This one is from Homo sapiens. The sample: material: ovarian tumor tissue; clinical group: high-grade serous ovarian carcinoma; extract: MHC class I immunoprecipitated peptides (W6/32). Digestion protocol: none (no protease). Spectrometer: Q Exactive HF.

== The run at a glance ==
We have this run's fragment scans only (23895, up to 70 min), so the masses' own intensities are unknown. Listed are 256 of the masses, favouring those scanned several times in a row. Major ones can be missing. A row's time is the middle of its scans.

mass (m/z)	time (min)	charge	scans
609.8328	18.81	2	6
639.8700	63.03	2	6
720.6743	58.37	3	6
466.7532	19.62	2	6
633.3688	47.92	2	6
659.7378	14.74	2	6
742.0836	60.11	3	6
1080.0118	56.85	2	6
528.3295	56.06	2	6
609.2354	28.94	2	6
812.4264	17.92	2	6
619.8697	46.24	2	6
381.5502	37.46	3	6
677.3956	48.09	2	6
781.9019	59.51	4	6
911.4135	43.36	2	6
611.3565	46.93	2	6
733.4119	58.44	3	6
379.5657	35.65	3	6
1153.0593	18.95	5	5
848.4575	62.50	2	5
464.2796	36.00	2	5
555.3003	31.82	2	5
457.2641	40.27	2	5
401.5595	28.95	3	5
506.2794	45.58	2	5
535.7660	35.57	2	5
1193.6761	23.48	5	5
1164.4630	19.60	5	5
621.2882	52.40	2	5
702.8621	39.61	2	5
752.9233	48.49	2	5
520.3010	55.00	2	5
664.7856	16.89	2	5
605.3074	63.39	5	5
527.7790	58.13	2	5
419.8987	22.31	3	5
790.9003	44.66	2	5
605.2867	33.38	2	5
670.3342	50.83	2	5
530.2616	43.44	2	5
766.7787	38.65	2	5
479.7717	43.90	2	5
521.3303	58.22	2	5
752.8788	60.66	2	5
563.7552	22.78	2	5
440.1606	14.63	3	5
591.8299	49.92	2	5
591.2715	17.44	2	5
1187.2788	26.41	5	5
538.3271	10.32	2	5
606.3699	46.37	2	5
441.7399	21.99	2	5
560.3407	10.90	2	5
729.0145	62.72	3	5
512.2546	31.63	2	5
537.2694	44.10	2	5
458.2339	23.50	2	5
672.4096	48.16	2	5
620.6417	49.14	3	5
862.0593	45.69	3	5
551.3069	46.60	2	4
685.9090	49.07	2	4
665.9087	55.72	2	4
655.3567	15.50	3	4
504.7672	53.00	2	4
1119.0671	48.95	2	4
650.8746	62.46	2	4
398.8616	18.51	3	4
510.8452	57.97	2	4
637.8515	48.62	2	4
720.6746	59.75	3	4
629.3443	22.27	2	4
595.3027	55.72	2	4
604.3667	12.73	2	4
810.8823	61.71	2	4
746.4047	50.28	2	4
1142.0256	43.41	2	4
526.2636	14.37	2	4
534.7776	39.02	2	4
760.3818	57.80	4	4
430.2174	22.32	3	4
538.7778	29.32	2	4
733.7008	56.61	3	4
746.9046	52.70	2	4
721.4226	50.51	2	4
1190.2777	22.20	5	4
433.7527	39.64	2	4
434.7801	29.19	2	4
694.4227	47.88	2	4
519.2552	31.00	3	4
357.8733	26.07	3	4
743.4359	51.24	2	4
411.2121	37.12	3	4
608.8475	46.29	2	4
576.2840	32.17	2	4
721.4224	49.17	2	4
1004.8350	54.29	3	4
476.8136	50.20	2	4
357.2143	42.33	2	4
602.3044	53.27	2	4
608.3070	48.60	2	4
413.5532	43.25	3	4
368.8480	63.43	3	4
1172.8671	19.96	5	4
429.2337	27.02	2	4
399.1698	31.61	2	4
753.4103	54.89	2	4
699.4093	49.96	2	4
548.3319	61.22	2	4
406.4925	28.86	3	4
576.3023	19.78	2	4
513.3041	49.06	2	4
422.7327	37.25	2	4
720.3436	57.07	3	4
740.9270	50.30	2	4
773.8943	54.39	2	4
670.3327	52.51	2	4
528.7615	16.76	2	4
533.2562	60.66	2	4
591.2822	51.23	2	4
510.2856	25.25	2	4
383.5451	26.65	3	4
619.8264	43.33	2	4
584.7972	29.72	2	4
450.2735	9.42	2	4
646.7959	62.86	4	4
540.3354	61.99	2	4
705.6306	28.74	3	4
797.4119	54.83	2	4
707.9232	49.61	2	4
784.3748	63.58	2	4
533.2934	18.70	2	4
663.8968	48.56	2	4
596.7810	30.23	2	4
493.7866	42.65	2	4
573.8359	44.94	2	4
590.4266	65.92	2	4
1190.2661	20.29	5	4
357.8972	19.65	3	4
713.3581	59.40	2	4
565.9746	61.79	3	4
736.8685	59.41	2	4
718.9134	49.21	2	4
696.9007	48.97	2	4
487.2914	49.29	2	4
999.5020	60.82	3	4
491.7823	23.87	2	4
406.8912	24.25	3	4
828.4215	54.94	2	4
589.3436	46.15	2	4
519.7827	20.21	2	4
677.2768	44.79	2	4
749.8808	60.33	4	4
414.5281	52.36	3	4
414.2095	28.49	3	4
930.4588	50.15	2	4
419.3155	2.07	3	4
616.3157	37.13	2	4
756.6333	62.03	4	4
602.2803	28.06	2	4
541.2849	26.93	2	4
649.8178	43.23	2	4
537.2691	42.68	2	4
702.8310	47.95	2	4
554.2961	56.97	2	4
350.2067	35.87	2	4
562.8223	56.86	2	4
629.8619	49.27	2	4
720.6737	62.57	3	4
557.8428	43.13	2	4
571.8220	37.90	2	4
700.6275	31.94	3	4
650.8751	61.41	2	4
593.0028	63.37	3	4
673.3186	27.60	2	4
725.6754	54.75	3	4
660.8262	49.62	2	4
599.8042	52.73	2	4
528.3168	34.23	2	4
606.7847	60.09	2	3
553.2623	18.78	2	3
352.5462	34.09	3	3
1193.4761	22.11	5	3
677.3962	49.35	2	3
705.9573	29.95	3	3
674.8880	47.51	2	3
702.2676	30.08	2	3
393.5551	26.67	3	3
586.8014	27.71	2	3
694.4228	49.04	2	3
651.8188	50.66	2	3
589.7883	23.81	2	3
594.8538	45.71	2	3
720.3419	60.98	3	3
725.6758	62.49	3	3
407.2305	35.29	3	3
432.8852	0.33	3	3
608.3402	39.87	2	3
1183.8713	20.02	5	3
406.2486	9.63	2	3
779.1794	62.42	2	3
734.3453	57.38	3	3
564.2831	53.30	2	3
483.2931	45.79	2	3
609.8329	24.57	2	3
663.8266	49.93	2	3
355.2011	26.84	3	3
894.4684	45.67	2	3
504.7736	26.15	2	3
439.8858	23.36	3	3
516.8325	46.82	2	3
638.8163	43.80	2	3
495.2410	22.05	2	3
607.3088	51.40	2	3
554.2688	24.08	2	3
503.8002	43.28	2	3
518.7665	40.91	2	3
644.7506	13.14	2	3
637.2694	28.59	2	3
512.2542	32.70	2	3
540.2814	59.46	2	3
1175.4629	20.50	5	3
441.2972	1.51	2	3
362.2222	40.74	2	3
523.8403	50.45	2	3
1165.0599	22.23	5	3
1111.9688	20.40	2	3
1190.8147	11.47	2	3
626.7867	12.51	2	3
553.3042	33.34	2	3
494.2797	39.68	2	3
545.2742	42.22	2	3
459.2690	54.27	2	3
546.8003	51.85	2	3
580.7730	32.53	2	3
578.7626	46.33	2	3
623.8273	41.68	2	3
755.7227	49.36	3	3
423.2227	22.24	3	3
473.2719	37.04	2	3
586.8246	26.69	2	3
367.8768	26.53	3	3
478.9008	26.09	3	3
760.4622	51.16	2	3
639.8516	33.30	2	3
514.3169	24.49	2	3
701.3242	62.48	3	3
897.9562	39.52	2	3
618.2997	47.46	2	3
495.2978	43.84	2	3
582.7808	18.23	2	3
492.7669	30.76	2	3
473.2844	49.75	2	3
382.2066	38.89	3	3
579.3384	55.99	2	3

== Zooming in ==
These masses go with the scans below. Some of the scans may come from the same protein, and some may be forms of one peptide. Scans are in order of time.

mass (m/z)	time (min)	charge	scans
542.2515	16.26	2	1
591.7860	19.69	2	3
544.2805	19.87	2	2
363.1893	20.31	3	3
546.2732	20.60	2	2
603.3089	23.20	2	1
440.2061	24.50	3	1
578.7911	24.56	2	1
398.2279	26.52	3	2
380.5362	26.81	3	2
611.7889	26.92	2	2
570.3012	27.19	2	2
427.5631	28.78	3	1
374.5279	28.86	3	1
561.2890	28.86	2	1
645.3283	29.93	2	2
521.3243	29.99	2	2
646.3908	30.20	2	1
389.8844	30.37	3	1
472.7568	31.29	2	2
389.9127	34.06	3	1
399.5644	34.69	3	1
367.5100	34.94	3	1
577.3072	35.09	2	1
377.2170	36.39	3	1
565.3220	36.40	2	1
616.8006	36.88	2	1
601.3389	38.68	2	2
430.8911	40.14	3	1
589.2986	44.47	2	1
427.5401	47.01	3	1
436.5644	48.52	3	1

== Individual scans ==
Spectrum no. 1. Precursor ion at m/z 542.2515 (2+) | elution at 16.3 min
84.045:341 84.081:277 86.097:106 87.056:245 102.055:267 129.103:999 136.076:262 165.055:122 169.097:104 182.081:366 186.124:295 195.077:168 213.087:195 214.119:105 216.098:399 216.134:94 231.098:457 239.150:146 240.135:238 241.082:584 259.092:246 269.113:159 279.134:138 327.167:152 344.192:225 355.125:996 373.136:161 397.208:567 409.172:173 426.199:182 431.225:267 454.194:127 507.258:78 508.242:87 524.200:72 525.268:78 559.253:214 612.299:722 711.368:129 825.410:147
Assignments:
  84.05 immonium E-H2O
  84.08 immonium K-NH3
  87.06 immonium N
  102.06 a1
  136.08 immonium Y
  182.08 y1
  186.12 int NV-CO
  214.12 int NV
  216.10 int SQ
  216.13 int KS
  231.10 a2
  241.08 b2-H2O
  259.09 b2
  269.11 y2
  344.19 int SQK
  355.13 b3-H2O
  373.14 b3
  397.21 y3
  431.23 int SQKS
  454.19 b4-H2O
  507.26 y4-H2O
  508.24 y4-NH3
  525.27 y4
  612.30 y5
  711.37 y6
  825.41 y7
Potential peptides:
  EENVSQKSY | 0.99
From: Sodium/hydrogen exchanger 2 (SLC9A2, Q9UBY0)

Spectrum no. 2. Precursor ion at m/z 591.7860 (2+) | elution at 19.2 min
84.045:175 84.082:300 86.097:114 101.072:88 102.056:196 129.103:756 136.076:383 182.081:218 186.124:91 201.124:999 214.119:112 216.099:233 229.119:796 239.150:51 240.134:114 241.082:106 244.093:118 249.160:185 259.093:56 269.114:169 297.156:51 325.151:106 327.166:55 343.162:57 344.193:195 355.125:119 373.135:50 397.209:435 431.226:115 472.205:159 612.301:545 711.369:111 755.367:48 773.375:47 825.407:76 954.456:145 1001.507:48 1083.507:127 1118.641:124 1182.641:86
Compared with scan 1, the neutral mass is about 99.07 Da heavier. The peaks in common include scan 1's y1, y2, y3, y5, y6 and y7. Moved by the same mass: that scan's b3 to 472.21 (b4 here).
Assignments:
  84.05 immonium E-H2O
  84.08 immonium K-NH3
  101.07 immonium Q
  102.06 immonium E
  136.08 immonium Y
  182.08 y1
  186.12 int NV-CO
  201.12 a2
  214.12 int NV
  216.10 int SQ
  229.12 b2
  241.08 int EE-H2O
  244.09 int EN
  259.09 int EE
  269.11 y2
  325.15 int ENV-H2O
  343.16 int ENV
  344.19 int SQK
  355.13 int EEN-H2O
  373.14 int EEN
  397.21 y3
  431.23 int SQKS
  472.21 b4
  612.30 y5
  711.37 y6
  825.41 y7
  954.46 y8
  1083.51 y9
Potential peptides:
  VEENVSQKSY | 0.99
From: Sodium/hydrogen exchanger 2 (SLC9A2, Q9UBY0)

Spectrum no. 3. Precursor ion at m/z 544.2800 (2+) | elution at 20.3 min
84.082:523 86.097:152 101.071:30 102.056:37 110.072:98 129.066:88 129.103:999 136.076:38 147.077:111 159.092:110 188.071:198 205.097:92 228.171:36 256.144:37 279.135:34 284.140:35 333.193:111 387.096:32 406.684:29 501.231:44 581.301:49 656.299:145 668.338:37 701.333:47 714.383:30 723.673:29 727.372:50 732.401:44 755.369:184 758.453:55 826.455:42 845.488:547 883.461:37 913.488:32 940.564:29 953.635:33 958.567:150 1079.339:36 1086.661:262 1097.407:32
Assignments:
  84.08 immonium K-NH3
  102.06 immonium E
  110.07 immonium H
  147.08 a2
  159.09 immonium W
  205.10 y1
  333.19 y2
  501.23 b5-H2O
  656.30 b6
  727.37 a7
  755.37 b7
  826.46 y6
  883.46 b8
  913.49 y7
Potential peptides:
  SSSKEHVKW | 0.99
From: ATP-dependent DNA helicase Q1 (RECQL, P46063)

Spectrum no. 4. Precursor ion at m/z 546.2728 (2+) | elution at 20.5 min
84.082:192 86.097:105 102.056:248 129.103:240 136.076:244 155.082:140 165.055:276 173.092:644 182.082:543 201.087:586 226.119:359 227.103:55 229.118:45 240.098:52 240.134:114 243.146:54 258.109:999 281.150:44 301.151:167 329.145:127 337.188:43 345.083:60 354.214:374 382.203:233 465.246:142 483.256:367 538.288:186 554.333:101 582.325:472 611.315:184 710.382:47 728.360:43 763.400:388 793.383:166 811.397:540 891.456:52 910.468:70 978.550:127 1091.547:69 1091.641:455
Assignments:
  84.08 immonium K-NH3
  102.06 immonium E
  136.08 immonium Y
  173.09 a2
  182.08 y1
  201.09 b2
  226.12 int PQ
  229.12 int EV
  240.10 b3-H2O
  258.11 b3
  281.15 y2
  301.15 a4
  329.15 b4
  354.21 int PQK
  382.20 y6++
  483.26 int PQKE
  538.29 y4
  582.33 int PQKEV
  763.40 y6
  793.38 b8-H2O
  811.40 b8
  891.46 y8
  910.47 b9
Potential peptides:
  AEGAPQKEVY | 0.99
From: Phosphatidylinositol 5-phosphate 4-kinase type-2 gamma (PIP4K2C, Q8TBX8)

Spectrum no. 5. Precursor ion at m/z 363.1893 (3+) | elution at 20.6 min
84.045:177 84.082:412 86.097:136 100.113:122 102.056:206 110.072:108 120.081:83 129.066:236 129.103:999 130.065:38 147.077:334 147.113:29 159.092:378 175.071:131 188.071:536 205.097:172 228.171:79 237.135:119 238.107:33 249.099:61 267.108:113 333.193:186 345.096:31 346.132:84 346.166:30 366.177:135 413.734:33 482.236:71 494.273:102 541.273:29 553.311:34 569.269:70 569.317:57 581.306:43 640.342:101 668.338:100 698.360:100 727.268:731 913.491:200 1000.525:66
The same neutral mass as scan 3, in a different charge state and at about the same time. The peaks in common include that scan's y1, y2 and y7.
Assignments:
  84.05 immonium E-H2O
  84.08 immonium K-NH3
  102.06 immonium E
  110.07 immonium H
  147.08 a2
  159.09 immonium W
  175.07 b2
  205.10 y1
  333.19 y2
  366.18 int EHV
  413.73 y6++
  482.24 int SKEH
  494.27 int KEHV
  569.32 y4
  698.36 y5
  913.49 y7
  1000.53 y8
Potential peptides:
  SSSKEHVKW | 0.99
From: ATP-dependent DNA helicase Q1 (RECQL, P46063)

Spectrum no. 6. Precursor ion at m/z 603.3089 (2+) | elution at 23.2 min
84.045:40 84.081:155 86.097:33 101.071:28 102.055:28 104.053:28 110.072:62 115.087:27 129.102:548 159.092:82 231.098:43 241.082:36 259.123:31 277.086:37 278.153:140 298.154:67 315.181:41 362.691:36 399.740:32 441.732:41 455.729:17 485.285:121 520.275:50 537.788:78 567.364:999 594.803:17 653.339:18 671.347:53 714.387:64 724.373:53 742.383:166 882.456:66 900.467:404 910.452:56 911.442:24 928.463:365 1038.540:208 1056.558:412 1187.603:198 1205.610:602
Assignments:
  84.05 immonium E-H2O
  84.08 immonium K-NH3
  101.07 immonium Q
  102.06 a1
  104.05 immonium M
  159.09 immonium W
  231.10 a2
  241.08 b2-H2O
  278.15 y2
  362.69 b6-H2O++
  455.73 b7-H2O++
  653.34 b5-H2O
  671.35 b5
  714.39 a6
  724.37 b6-H2O
  742.38 b6
  900.47 a7
  910.45 b7-H2O
  911.44 b7-NH3
  928.46 b7
  1038.54 b8-H2O
  1056.56 b8
  1205.61 precursor
Potential peptides:
  EEQRKAWKM | 0.99
From: Ubiquitin carboxyl-terminal hydrolase 22 (USP22, Q9UPT9)

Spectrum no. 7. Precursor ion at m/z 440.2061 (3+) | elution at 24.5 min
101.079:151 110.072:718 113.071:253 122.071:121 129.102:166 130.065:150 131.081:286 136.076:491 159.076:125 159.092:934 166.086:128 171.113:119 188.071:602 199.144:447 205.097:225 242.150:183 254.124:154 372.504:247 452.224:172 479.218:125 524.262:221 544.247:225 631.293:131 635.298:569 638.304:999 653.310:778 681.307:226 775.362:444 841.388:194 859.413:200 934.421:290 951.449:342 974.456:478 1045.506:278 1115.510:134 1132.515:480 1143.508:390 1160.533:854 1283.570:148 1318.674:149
Assignments:
  110.07 immonium H
  131.08 a2
  136.08 immonium Y
  159.08 b2
  159.09 immonium W
  205.10 y1
  524.26 y3
  544.25 b5
  631.29 y9++
  638.30 y4
  653.31 a6
  681.31 b6
  775.36 y5
  934.42 b8-NH3
  951.45 b8
  1045.51 y7
  1143.51 y8-NH3
  1160.53 y8
Potential peptides:
  GTDRNHNRYW | 0.99
From: Tyrosine-protein kinase BAZ1B (BAZ1B, Q9UIG0)

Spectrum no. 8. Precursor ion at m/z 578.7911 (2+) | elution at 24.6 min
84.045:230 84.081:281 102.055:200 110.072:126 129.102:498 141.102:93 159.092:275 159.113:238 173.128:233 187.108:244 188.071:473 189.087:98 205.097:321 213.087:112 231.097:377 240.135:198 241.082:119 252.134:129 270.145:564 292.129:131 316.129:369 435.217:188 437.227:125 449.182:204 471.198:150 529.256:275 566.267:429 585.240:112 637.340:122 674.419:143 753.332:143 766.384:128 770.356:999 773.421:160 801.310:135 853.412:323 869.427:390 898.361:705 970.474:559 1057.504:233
Assignments:
  84.05 immonium E-H2O
  84.08 immonium K-NH3
  102.06 immonium E
  110.07 immonium H
  159.09 immonium W
  159.11 a2
  187.11 b2
  189.09 int ST
  205.10 y1
  270.15 b3-H2O
  316.13 y2-H2O
  435.22 y7++
  437.23 int GKNH
  471.20 y3
  529.26 y9++
  585.24 y4
  753.33 y6-NH3
  770.36 y6
  869.43 y7
  970.47 y8
  1057.50 y9
Potential peptides:
  VSTVGKNHEW | 0.99
From: Sodium/hydrogen exchanger 2 (SLC9A2, Q9UBY0) (or a close relative)

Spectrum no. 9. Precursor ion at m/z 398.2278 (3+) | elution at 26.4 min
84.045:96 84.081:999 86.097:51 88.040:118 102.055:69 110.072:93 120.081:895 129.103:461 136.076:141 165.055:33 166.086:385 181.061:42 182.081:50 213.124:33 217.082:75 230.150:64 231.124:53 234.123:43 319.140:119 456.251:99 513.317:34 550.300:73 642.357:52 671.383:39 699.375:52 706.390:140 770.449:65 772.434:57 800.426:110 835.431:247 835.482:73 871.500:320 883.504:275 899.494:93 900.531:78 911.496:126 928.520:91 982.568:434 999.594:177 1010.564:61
Assignments:
  84.05 immonium E-H2O
  84.08 immonium K-NH3
  102.06 immonium E
  120.08 immonium F
  166.09 y1
  213.12 b2-NH3
  230.15 b2
  456.25 b8-NH3++
  550.30 y4
  706.39 y6
  835.43 y7
  900.53 a8
  911.50 b8-NH3
  928.52 b8
  1010.56 b9-NH3
Potential peptides:
  KTKEGVREVF | 0.99
From: Rho-related GTP-binding protein RhoB (RHOB, P62745) (or a close relative)

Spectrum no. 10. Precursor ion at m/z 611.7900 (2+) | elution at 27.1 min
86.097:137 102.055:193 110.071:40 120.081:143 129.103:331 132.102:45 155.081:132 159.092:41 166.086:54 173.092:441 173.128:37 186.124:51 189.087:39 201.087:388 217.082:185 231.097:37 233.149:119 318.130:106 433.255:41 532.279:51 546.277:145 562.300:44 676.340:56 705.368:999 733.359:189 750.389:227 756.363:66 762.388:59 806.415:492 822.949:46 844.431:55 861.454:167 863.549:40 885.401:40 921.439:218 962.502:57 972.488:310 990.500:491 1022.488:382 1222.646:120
Assignments:
  102.06 immonium E
  120.08 immonium F
  166.09 y1
  173.09 a2
  189.09 int TD-CO
  201.09 b2
  217.08 int TD
  231.10 int ET
  318.13 int TDT
  705.37 y6
  806.42 y7
  885.40 b8
  921.44 y8
  1022.49 y9
Potential peptides:
  AETDTPNRATF | 0.99
From: 3-hydroxy-3-methylglutaryl-coenzyme A reductase (HMGCR, P04035)

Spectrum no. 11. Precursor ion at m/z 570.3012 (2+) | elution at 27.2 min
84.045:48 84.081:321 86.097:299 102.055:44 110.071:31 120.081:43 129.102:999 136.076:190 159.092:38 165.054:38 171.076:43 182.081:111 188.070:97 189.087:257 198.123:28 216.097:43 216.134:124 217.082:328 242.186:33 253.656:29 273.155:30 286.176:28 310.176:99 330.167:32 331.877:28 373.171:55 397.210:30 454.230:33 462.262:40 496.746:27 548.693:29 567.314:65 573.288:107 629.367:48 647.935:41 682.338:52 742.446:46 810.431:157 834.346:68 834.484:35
Assignments:
  84.05 immonium E-H2O
  84.08 immonium K-NH3
  86.10 immonium L/I
  102.06 immonium E
  136.08 immonium Y
  182.08 y1
  189.09 a2
  198.12 int SK-H2O
  216.13 int SK
  217.08 b2
  242.19 int IK
  273.16 int GSK
  310.18 y2
  330.17 b3
  373.17 int DIGS
  397.21 y3
  454.23 y4
  462.26 y8++
  567.31 y5
  573.29 b5
  682.34 y6
  810.43 y7
Potential peptides:
  SEIKDIGSKY | 0.99
From: Reticulon-3 (RTN3, O95197)

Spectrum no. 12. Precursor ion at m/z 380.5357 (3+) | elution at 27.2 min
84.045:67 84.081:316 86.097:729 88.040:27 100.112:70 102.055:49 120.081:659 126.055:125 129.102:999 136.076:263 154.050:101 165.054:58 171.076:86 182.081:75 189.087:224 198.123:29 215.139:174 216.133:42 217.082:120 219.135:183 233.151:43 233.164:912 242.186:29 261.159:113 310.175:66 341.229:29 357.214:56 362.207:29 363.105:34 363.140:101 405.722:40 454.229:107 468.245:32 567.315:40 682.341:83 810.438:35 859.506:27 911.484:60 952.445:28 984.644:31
Same neutral mass as scan 11, at another charge and at about the same time. Recurring here: scan 11's b2, y1, y2, y4, y5, y6 and y7.
Assignments:
  84.05 immonium E-H2O
  84.08 immonium K-NH3
  86.10 immonium L/I
  88.04 immonium D
  102.06 immonium E
  136.08 immonium Y
  182.08 y1
  189.09 a2
  217.08 b2
  310.18 y2
  357.21 int IKD
  405.72 y7++
  454.23 y4
  567.32 y5
  682.34 y6
  810.44 y7
Potential peptides:
  SEIKDIGSKY | 0.99
From: Reticulon-3 (RTN3, O95197)

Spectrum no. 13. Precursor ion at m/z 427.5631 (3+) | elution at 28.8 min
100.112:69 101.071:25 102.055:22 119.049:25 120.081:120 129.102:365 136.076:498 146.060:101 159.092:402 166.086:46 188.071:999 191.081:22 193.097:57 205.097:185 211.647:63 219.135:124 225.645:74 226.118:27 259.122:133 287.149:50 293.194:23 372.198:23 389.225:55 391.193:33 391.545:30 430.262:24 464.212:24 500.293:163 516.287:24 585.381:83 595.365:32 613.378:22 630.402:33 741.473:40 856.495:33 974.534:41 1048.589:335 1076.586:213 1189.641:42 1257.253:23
Assignments:
  136.08 immonium Y
  159.09 immonium W
  205.10 y1
  372.20 b3
  391.19 y6++
  464.21 int KDGY
  500.29 b4
  585.38 a5
  595.37 b5-H2O
  613.38 b5
  741.47 b6
  856.50 b7
  1048.59 a9
  1076.59 b9
Potential peptides:
  RTNKIKDGYW | 0.99
From: Phospholipid-transporting ATPase ABCA1 (ABCA1, O95477)

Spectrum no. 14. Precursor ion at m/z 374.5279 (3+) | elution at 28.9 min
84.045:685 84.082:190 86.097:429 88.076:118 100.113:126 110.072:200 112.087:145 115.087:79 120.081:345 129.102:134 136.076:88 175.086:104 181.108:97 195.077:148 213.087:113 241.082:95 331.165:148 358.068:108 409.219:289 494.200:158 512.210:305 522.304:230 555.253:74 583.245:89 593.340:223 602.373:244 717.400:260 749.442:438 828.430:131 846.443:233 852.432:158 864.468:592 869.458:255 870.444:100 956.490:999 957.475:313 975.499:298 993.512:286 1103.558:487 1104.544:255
Assignments:
  84.05 immonium E-H2O
  86.10 immonium L/I
  112.09 immonium R-NH3
  120.08 immonium F
  241.08 b2-NH3
  409.22 y3
  512.21 b4-NH3
  522.30 y4
  583.25 b5-NH3
  593.34 y5
  749.44 y6
  852.43 b7-NH3
  864.47 y7
  869.46 b7
  956.49 b8
  975.50 y8-H2O
  993.51 y8
Potential peptides:
  QEDRALRSF | 0.99
From: Vigilin (HDLBP, Q00341)

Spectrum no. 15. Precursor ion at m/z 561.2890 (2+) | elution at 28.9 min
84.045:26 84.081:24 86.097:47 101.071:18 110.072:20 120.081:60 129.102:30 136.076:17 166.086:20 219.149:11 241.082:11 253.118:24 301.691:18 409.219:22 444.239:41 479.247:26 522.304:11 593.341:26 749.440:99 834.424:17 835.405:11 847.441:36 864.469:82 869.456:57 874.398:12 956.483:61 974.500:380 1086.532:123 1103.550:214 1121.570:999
Same neutral mass as scan 14, at another charge and at about the same time. Shared peaks include that scan's b7, b8, y3, y4, y5, y6 and y7.
Assignments:
  84.05 immonium E-H2O
  86.10 immonium L/I
  101.07 a1
  120.08 immonium F
  166.09 y1
  241.08 b2-NH3
  253.12 y2
  409.22 y3
  522.30 y4
  593.34 y5
  749.44 y6
  847.44 y7-NH3
  864.47 y7
  869.46 b7
  956.48 b8
  1121.57 precursor
Potential peptides:
  QEDRALRSF | 0.99
From: Vigilin (HDLBP, Q00341)

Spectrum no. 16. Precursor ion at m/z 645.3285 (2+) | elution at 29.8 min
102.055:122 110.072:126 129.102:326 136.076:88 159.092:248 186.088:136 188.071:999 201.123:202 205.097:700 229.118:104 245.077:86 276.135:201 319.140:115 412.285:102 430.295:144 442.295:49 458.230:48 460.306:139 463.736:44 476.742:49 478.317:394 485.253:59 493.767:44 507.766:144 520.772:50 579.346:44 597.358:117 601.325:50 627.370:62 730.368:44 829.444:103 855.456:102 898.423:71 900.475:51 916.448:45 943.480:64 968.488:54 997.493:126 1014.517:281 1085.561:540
Assignments:
  102.06 immonium E
  159.09 immonium W
  205.10 y1
  276.14 y2
  463.74 b8-NH3++
  507.77 b9++
  601.33 b5
  730.37 b6
  829.44 b7
  943.48 b8
  997.49 b9-NH3
  1014.52 b9
  1085.56 b10
Potential peptides:
  KTKQDEVNAAW | 0.99
From: Spectrin alpha chain, non-erythrocytic 1 (SPTAN1, Q13813)

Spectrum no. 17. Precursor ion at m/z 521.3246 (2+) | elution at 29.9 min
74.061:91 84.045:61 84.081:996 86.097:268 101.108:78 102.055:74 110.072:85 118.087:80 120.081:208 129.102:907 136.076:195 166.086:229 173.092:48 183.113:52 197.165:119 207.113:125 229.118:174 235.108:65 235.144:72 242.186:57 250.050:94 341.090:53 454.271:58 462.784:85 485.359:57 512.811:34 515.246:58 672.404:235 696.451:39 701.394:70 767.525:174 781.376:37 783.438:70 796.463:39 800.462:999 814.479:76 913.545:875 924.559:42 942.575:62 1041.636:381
Assignments:
  84.05 immonium E-H2O
  84.08 immonium K-NH3
  86.10 immonium L/I
  101.11 a1
  102.06 immonium E
  118.09 y1
  229.12 y2-H2O
  242.19 b2
  454.27 b8-NH3++
  462.78 b8++
  512.81 precursor-NH3++
  672.40 y6
  696.45 b6
  783.44 y7-NH3
  800.46 y7
  913.55 y8
  924.56 b8
  1041.64 precursor
Potential peptides:
  KLQARVVEV | 0.99
From: Tudor domain-containing protein 1 (TDRD1, Q9BXT4)

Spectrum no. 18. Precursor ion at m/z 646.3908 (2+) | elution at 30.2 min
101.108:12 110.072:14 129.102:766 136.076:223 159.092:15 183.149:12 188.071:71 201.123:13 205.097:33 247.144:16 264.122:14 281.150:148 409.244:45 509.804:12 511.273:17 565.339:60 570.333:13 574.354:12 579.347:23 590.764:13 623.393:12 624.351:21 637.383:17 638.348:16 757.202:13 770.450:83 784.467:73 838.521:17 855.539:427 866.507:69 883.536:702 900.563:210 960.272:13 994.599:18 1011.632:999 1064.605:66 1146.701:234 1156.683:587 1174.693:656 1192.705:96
Assignments:
  101.11 a1
  136.08 immonium Y
  281.15 y2
  409.24 y3
  579.35 y5
  637.38 precursor-H2O++
  770.45 b7
  855.54 a8
  866.51 b8-NH3
  883.54 b8
  994.60 b9-NH3
  1011.63 b9
  1064.61 y9
  1146.70 a10
  1156.68 b10-H2O
  1174.69 b10
Potential peptides:
  KVLRESGLKYV | 0.99
From: Flavin reductase (NADPH) (BLVRB, P30043)

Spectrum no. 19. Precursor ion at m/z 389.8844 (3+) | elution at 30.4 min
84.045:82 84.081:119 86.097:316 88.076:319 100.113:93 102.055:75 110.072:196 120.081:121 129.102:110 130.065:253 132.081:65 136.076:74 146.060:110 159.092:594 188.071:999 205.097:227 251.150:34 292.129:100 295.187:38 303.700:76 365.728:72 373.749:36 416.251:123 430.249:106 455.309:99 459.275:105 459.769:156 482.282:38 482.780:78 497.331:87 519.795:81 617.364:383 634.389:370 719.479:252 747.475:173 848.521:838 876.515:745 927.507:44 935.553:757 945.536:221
Assignments:
  84.05 immonium E-H2O
  86.10 immonium L/I
  102.06 immonium E
  110.07 immonium H
  159.09 immonium W
  205.10 y1
  251.15 int HL
  292.13 y2
  365.73 b6-NH3++
  430.25 b7-NH3++
  482.28 b8++
  497.33 b4
  617.36 b5-NH3
  634.39 b5
  719.48 a6
  747.48 b6
  848.52 a7
  876.52 b7
  945.54 b8-H2O
Potential peptides:
  RALRHLESW | 0.99
From: NADH dehydrogenase [ubiquinone] 1 beta subcomplex subunit 9 (NDUFB9, Q9Y6M9)

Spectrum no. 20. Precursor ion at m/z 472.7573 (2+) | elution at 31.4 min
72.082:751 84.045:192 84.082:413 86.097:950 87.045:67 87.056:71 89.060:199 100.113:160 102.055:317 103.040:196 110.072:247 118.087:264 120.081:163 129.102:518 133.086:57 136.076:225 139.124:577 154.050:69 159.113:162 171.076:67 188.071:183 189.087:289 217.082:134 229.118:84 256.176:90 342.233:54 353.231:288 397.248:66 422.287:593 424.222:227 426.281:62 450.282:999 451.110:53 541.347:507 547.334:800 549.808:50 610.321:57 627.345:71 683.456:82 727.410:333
Assignments: no ion series assigned
Potential peptides: unidentified

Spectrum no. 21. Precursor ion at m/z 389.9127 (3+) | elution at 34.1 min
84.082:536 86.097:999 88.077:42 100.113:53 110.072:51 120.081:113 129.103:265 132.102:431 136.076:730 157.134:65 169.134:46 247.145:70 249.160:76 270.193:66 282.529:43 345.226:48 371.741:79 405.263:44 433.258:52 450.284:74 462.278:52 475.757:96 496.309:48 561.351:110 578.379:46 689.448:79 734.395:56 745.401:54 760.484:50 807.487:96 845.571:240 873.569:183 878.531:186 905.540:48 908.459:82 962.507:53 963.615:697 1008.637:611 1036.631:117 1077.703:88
Assignments:
  84.08 immonium K-NH3
  86.10 immonium L/I
  132.10 y1
  136.08 immonium Y
  270.19 b2
  345.23 b5++
  371.74 b6-H2O++
  405.26 a3
  433.26 b3
  561.35 b4
  689.45 b5
  760.48 b6
  845.57 a7
  873.57 b7
  1008.64 a8
  1036.63 b8
Potential peptides:
  RLYKKALYL | 0.99
From: Ceruloplasmin (CP, P00450)

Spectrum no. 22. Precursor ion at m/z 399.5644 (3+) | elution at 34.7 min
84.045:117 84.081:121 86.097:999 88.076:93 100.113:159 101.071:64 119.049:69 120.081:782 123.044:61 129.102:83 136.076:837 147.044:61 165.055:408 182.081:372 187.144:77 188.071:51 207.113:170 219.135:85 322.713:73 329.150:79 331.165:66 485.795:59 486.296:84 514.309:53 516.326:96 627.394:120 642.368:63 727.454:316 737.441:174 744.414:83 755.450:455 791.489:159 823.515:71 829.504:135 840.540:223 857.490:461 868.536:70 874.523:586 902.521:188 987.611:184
Assignments:
  84.05 immonium Q-NH3
  84.08 immonium K-NH3
  86.10 immonium L/I
  101.07 immonium Q
  120.08 immonium F
  136.08 immonium Y
  182.08 y1
  187.14 a2
  329.15 y2
  514.31 int TRQK
  627.39 b5
  727.45 a6
  737.44 b6-H2O
  755.45 b6
  840.54 a7
  868.54 b7
Potential peptides:
  ITRQKQLFY | 0.99
From: Mortality factor 4-like protein 1 (MORF4L1, Q9UBU8)

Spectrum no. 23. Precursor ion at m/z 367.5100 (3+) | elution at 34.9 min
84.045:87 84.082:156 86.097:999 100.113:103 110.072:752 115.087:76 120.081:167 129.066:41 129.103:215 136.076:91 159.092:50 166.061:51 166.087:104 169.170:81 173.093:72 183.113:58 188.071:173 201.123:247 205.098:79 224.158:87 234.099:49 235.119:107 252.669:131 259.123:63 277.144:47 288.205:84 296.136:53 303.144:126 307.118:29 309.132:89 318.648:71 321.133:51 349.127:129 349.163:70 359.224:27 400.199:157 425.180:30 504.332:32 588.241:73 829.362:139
Assignments:
  84.05 immonium E-H2O
  86.10 immonium L/I
  110.07 immonium H
  120.08 immonium F
  136.08 immonium Y
  166.09 y1
  235.12 int PH
  296.14 int GTH
  303.14 y2
  400.20 y3
  425.18 int GTHE
  829.36 y6
Potential peptides:
  IGTHEYPHF | 0.80
From: 2'-5'-oligoadenylate synthase 1 (OAS1, P00973), if the peptide is right

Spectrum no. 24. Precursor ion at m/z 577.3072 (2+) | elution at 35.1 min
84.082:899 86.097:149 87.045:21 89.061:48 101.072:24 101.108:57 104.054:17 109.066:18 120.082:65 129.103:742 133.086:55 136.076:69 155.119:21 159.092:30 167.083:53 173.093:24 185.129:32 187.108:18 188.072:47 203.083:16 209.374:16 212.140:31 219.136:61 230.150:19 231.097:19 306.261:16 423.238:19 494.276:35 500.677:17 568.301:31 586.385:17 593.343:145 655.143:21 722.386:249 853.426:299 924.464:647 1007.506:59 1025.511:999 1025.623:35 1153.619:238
Assignments:
  84.08 immonium K-NH3
  101.11 a1
  104.05 immonium M
  120.08 immonium F
  173.09 int TA
  212.14 b2-H2O
  230.15 b2
  423.24 y3
  494.28 y4
  568.30 precursor-H2O++
  593.34 y5
  722.39 y6
  853.43 y7
  924.46 y8
  1007.51 y9-H2O
  1025.51 y9
Potential peptides:
  KTAMEVARTF | 0.99
From: Solute carrier family 4 member 11 (SLC4A11, Q8NBS3)

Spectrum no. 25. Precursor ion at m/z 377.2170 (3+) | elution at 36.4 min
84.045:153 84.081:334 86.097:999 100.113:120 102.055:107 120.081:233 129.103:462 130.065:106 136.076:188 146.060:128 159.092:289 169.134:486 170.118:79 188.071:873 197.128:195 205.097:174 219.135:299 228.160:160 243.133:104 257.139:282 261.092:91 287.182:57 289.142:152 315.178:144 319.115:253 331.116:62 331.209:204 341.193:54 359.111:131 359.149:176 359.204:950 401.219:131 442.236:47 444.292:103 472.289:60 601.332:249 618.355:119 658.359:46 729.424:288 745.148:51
Assignments:
  84.05 immonium E-H2O
  84.08 immonium K-NH3
  86.10 immonium L/I
  102.06 immonium E
  159.09 immonium W
  205.10 y1
  331.21 a3
  341.19 b3-H2O
  359.20 b3
  401.22 y3
  444.29 a4
  472.29 b4
  601.33 b5
  658.36 y5
  729.42 b6
Potential peptides:
  RTTIEKPVW | 0.99
From: Ceruloplasmin (CP, P00450)

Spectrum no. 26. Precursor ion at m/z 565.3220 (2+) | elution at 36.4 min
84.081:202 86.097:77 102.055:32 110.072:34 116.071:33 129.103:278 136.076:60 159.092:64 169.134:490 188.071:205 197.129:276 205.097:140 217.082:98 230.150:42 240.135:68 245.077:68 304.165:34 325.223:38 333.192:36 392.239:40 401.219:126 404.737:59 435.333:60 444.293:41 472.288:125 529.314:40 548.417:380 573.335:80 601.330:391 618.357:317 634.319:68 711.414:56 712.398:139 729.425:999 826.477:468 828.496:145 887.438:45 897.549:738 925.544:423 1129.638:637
Same neutral mass as scan 25, at another charge and at about the same time. Recurring here: scan 25's b4, b5, b6, y1 and y3.
Assignments:
  84.08 immonium K-NH3
  86.10 immonium L/I
  102.06 immonium E
  159.09 immonium W
  169.13 int PV-CO
  197.13 int PV
  205.10 y1
  304.17 y2
  325.22 int KPV
  401.22 y3
  404.74 b7-H2O++
  444.29 a4
  472.29 b4
  529.31 y4
  573.34 a5
  601.33 b5
  711.41 b6-H2O
  712.40 b6-NH3
  729.43 b6
  826.48 b7
  897.55 a8
  925.54 b8
  1129.64 precursor
Potential peptides:
  RTTIEKPVW | 0.99
From: Ceruloplasmin (CP, P00450)

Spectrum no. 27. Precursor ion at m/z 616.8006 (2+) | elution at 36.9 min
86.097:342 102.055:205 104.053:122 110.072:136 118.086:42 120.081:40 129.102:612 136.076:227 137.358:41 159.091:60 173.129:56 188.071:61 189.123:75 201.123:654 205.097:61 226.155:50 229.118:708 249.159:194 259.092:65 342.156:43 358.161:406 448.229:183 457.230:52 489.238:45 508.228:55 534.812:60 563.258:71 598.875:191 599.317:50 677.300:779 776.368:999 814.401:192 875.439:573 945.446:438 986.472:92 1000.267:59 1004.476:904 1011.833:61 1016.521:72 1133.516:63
Assignments:
  102.06 immonium E
  159.09 immonium W
  201.12 a2
  205.10 y1
  229.12 b2
  259.09 int EE
  358.16 b3
  448.23 y3
  457.23 b4
  563.26 y4
  677.30 y5
  776.37 y6
  875.44 y7
  986.47 y8-H2O
  1004.48 y8
  1133.52 y9
Potential peptides:
  VEEVVNDRSW | 0.99
From: Protein MIX23 (MIX23, Q4VC31)

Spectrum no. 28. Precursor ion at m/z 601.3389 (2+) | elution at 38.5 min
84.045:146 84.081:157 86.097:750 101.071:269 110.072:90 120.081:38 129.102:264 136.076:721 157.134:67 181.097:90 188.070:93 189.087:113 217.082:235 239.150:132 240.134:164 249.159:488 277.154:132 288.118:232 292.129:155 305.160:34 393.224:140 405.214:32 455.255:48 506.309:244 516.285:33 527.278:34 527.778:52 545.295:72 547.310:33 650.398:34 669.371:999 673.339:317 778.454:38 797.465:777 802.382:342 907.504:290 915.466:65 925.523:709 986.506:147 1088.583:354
Assignments:
  84.05 immonium Q-NH3
  84.08 immonium K-NH3
  86.10 immonium L/I
  101.07 immonium Q
  120.08 immonium F
  136.08 immonium Y
  249.16 a2
  277.15 b2
  292.13 int YQ
  305.16 y2-NH3
  393.22 y3
  405.21 b3
  506.31 y4
  516.29 b4-NH3
  669.37 y5
  797.47 y6
  925.52 y7
  1088.58 y8
Potential peptides:
  IYQKYIARF | 0.99
From: Zinc finger protein castor homolog 1 (CASZ1, Q86V15)

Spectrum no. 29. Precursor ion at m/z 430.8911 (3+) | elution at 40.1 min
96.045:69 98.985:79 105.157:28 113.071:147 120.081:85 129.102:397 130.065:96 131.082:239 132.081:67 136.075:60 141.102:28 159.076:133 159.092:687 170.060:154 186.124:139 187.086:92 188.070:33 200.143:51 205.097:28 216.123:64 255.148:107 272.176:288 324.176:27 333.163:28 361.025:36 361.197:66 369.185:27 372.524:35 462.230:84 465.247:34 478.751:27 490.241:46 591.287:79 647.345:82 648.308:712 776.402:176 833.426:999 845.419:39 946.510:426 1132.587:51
Assignments:
  131.08 a2
  159.08 b2
  159.09 immonium W
  186.12 int GK
  187.09 y1-H2O
  205.10 y1
  361.20 y2
  465.25 y8-NH3++
  490.24 y3
  591.29 y4
  648.31 y5
  776.40 y6
  833.43 y7
  946.51 y8
  1132.59 y9
Potential peptides:
  GTWIGKGTERW | 0.99
From: (E3-independent) E2 ubiquitin-conjugating enzyme (UBE2O, Q9C0C9)

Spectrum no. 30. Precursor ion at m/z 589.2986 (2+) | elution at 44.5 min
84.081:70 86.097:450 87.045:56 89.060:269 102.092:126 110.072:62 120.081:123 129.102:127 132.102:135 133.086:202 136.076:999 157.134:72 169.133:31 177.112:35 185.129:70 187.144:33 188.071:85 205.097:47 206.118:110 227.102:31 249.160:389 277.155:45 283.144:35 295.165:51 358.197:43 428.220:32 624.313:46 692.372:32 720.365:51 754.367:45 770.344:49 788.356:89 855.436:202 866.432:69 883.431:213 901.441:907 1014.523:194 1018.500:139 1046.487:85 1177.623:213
Assignments:
  86.10 immonium L/I
  132.10 y1
  136.08 immonium Y
  249.16 a2
  277.16 b2
  295.17 y2
  358.20 y5++
  692.37 a6
  720.37 b6
  855.44 a7
  883.43 b7
  901.44 y7
  1014.52 y8
  1018.50 a8
  1046.49 b8
Potential peptides:
  YLGERTYYI | 0.99
From: Ceruloplasmin (CP, P00450)

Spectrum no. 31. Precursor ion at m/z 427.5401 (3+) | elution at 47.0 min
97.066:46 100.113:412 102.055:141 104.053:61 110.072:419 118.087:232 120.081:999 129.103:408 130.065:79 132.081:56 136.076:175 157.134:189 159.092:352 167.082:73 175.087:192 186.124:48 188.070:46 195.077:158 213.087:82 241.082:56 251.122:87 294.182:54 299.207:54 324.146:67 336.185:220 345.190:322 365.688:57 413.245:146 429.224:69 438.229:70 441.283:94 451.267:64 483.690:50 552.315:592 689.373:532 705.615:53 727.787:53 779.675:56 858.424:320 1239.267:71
Assignments:
  102.06 a1
  110.07 immonium H
  120.08 immonium F
  136.08 immonium Y
  159.09 immonium W
  241.08 b2-H2O
  324.15 int WH
  336.19 y5-H2O++
  345.19 y5++
  429.22 y6-H2O++
  438.23 y6++
  451.27 y3
  552.32 y4
  689.37 y5
  858.42 y6-NH3
Potential peptides:
  EEFWHTIRY | 0.99
From: RWD domain-containing protein 2A (RWDD2A, Q9UIY3)

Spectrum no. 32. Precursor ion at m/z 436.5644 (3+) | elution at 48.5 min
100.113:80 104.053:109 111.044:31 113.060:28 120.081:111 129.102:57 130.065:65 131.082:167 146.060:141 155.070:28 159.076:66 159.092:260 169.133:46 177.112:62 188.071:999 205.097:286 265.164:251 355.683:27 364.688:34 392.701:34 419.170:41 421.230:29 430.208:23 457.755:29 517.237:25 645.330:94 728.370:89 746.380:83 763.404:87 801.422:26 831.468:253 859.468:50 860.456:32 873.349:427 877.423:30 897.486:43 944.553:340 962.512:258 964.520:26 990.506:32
Assignments:
  104.05 immonium M
  131.08 a2
  159.08 b2
  159.09 immonium W
  205.10 y1
  364.69 b7-H2O++
  421.23 b8-H2O++
  430.21 int ASRD
  517.24 b5
  645.33 b6
  728.37 b7-H2O
  746.38 b7
  831.47 a8
  859.47 b8
Potential peptides:
  SASRDKTIIMW | 0.99
From: Small ribosomal subunit protein RACK1 (RACK1, P63244)

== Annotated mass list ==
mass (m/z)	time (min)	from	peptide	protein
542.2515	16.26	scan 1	EENVSQKSY	SLC9A2
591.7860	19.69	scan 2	VEENVSQKSY	SLC9A2
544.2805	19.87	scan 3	SSSKEHVKW	RECQL
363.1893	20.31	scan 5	SSSKEHVKW	RECQL
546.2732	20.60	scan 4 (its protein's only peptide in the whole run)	AEGAPQKEVY	PIP4K2C (rests on one peptide)
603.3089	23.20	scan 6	EEQRKAWKM	USP22
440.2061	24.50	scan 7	GTDRNHNRYW	BAZ1B
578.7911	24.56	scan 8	VSTVGKNHEW	SLC9A2 (or a close relative)
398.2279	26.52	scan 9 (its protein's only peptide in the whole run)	KTKEGVREVF	RHOB (or a close relative) (rests on one peptide)
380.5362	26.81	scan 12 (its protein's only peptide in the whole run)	SEIKDIGSKY	RTN3 (rests on one peptide)
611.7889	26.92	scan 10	AETDTPNRATF	HMGCR
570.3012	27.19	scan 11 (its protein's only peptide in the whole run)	SEIKDIGSKY	RTN3 (rests on one peptide)
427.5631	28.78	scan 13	RTNKIKDGYW	ABCA1
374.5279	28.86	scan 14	QEDRALRSF	HDLBP
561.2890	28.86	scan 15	QEDRALRSF	HDLBP
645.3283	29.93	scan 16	KTKQDEVNAAW	SPTAN1
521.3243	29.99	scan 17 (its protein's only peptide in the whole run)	KLQARVVEV	TDRD1 (rests on one peptide)
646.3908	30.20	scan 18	KVLRESGLKYV	BLVRB
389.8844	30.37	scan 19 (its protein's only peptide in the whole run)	RALRHLESW	NDUFB9 (rests on one peptide)
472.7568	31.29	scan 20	not assigned	-
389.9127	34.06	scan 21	RLYKKALYL	CP
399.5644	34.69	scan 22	ITRQKQLFY	MORF4L1
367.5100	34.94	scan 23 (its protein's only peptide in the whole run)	IGTHEYPHF (uncertain)	OAS1, if the peptide is right (rests on one peptide)
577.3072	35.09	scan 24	KTAMEVARTF	SLC4A11
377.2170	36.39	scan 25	RTTIEKPVW	CP
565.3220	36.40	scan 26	RTTIEKPVW	CP
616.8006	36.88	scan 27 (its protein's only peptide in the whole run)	VEEVVNDRSW	MIX23 (rests on one peptide)
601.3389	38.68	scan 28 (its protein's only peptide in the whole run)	IYQKYIARF	CASZ1 (rests on one peptide)
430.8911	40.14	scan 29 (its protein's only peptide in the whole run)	GTWIGKGTERW	UBE2O (rests on one peptide)
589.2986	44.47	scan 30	YLGERTYYI	CP
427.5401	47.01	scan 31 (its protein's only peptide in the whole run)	EEFWHTIRY	RWDD2A (rests on one peptide)
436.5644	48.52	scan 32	SASRDKTIIMW	RACK1

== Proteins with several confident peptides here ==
- Scans 1, 2 and 8: 3 peptides of Sodium/hydrogen exchanger 2 (SLC9A2, Q9UBY0). These scans cover residues 347-356 and 380-389 of its 812 residues. 1 of the peptides could also come from a close relative.
- Scans 21, 25, 26 and 30: 3 peptides of Ceruloplasmin (CP, P00450). These scans cover residues 65-73, 81-89 and 728-736 of its 1065 residues.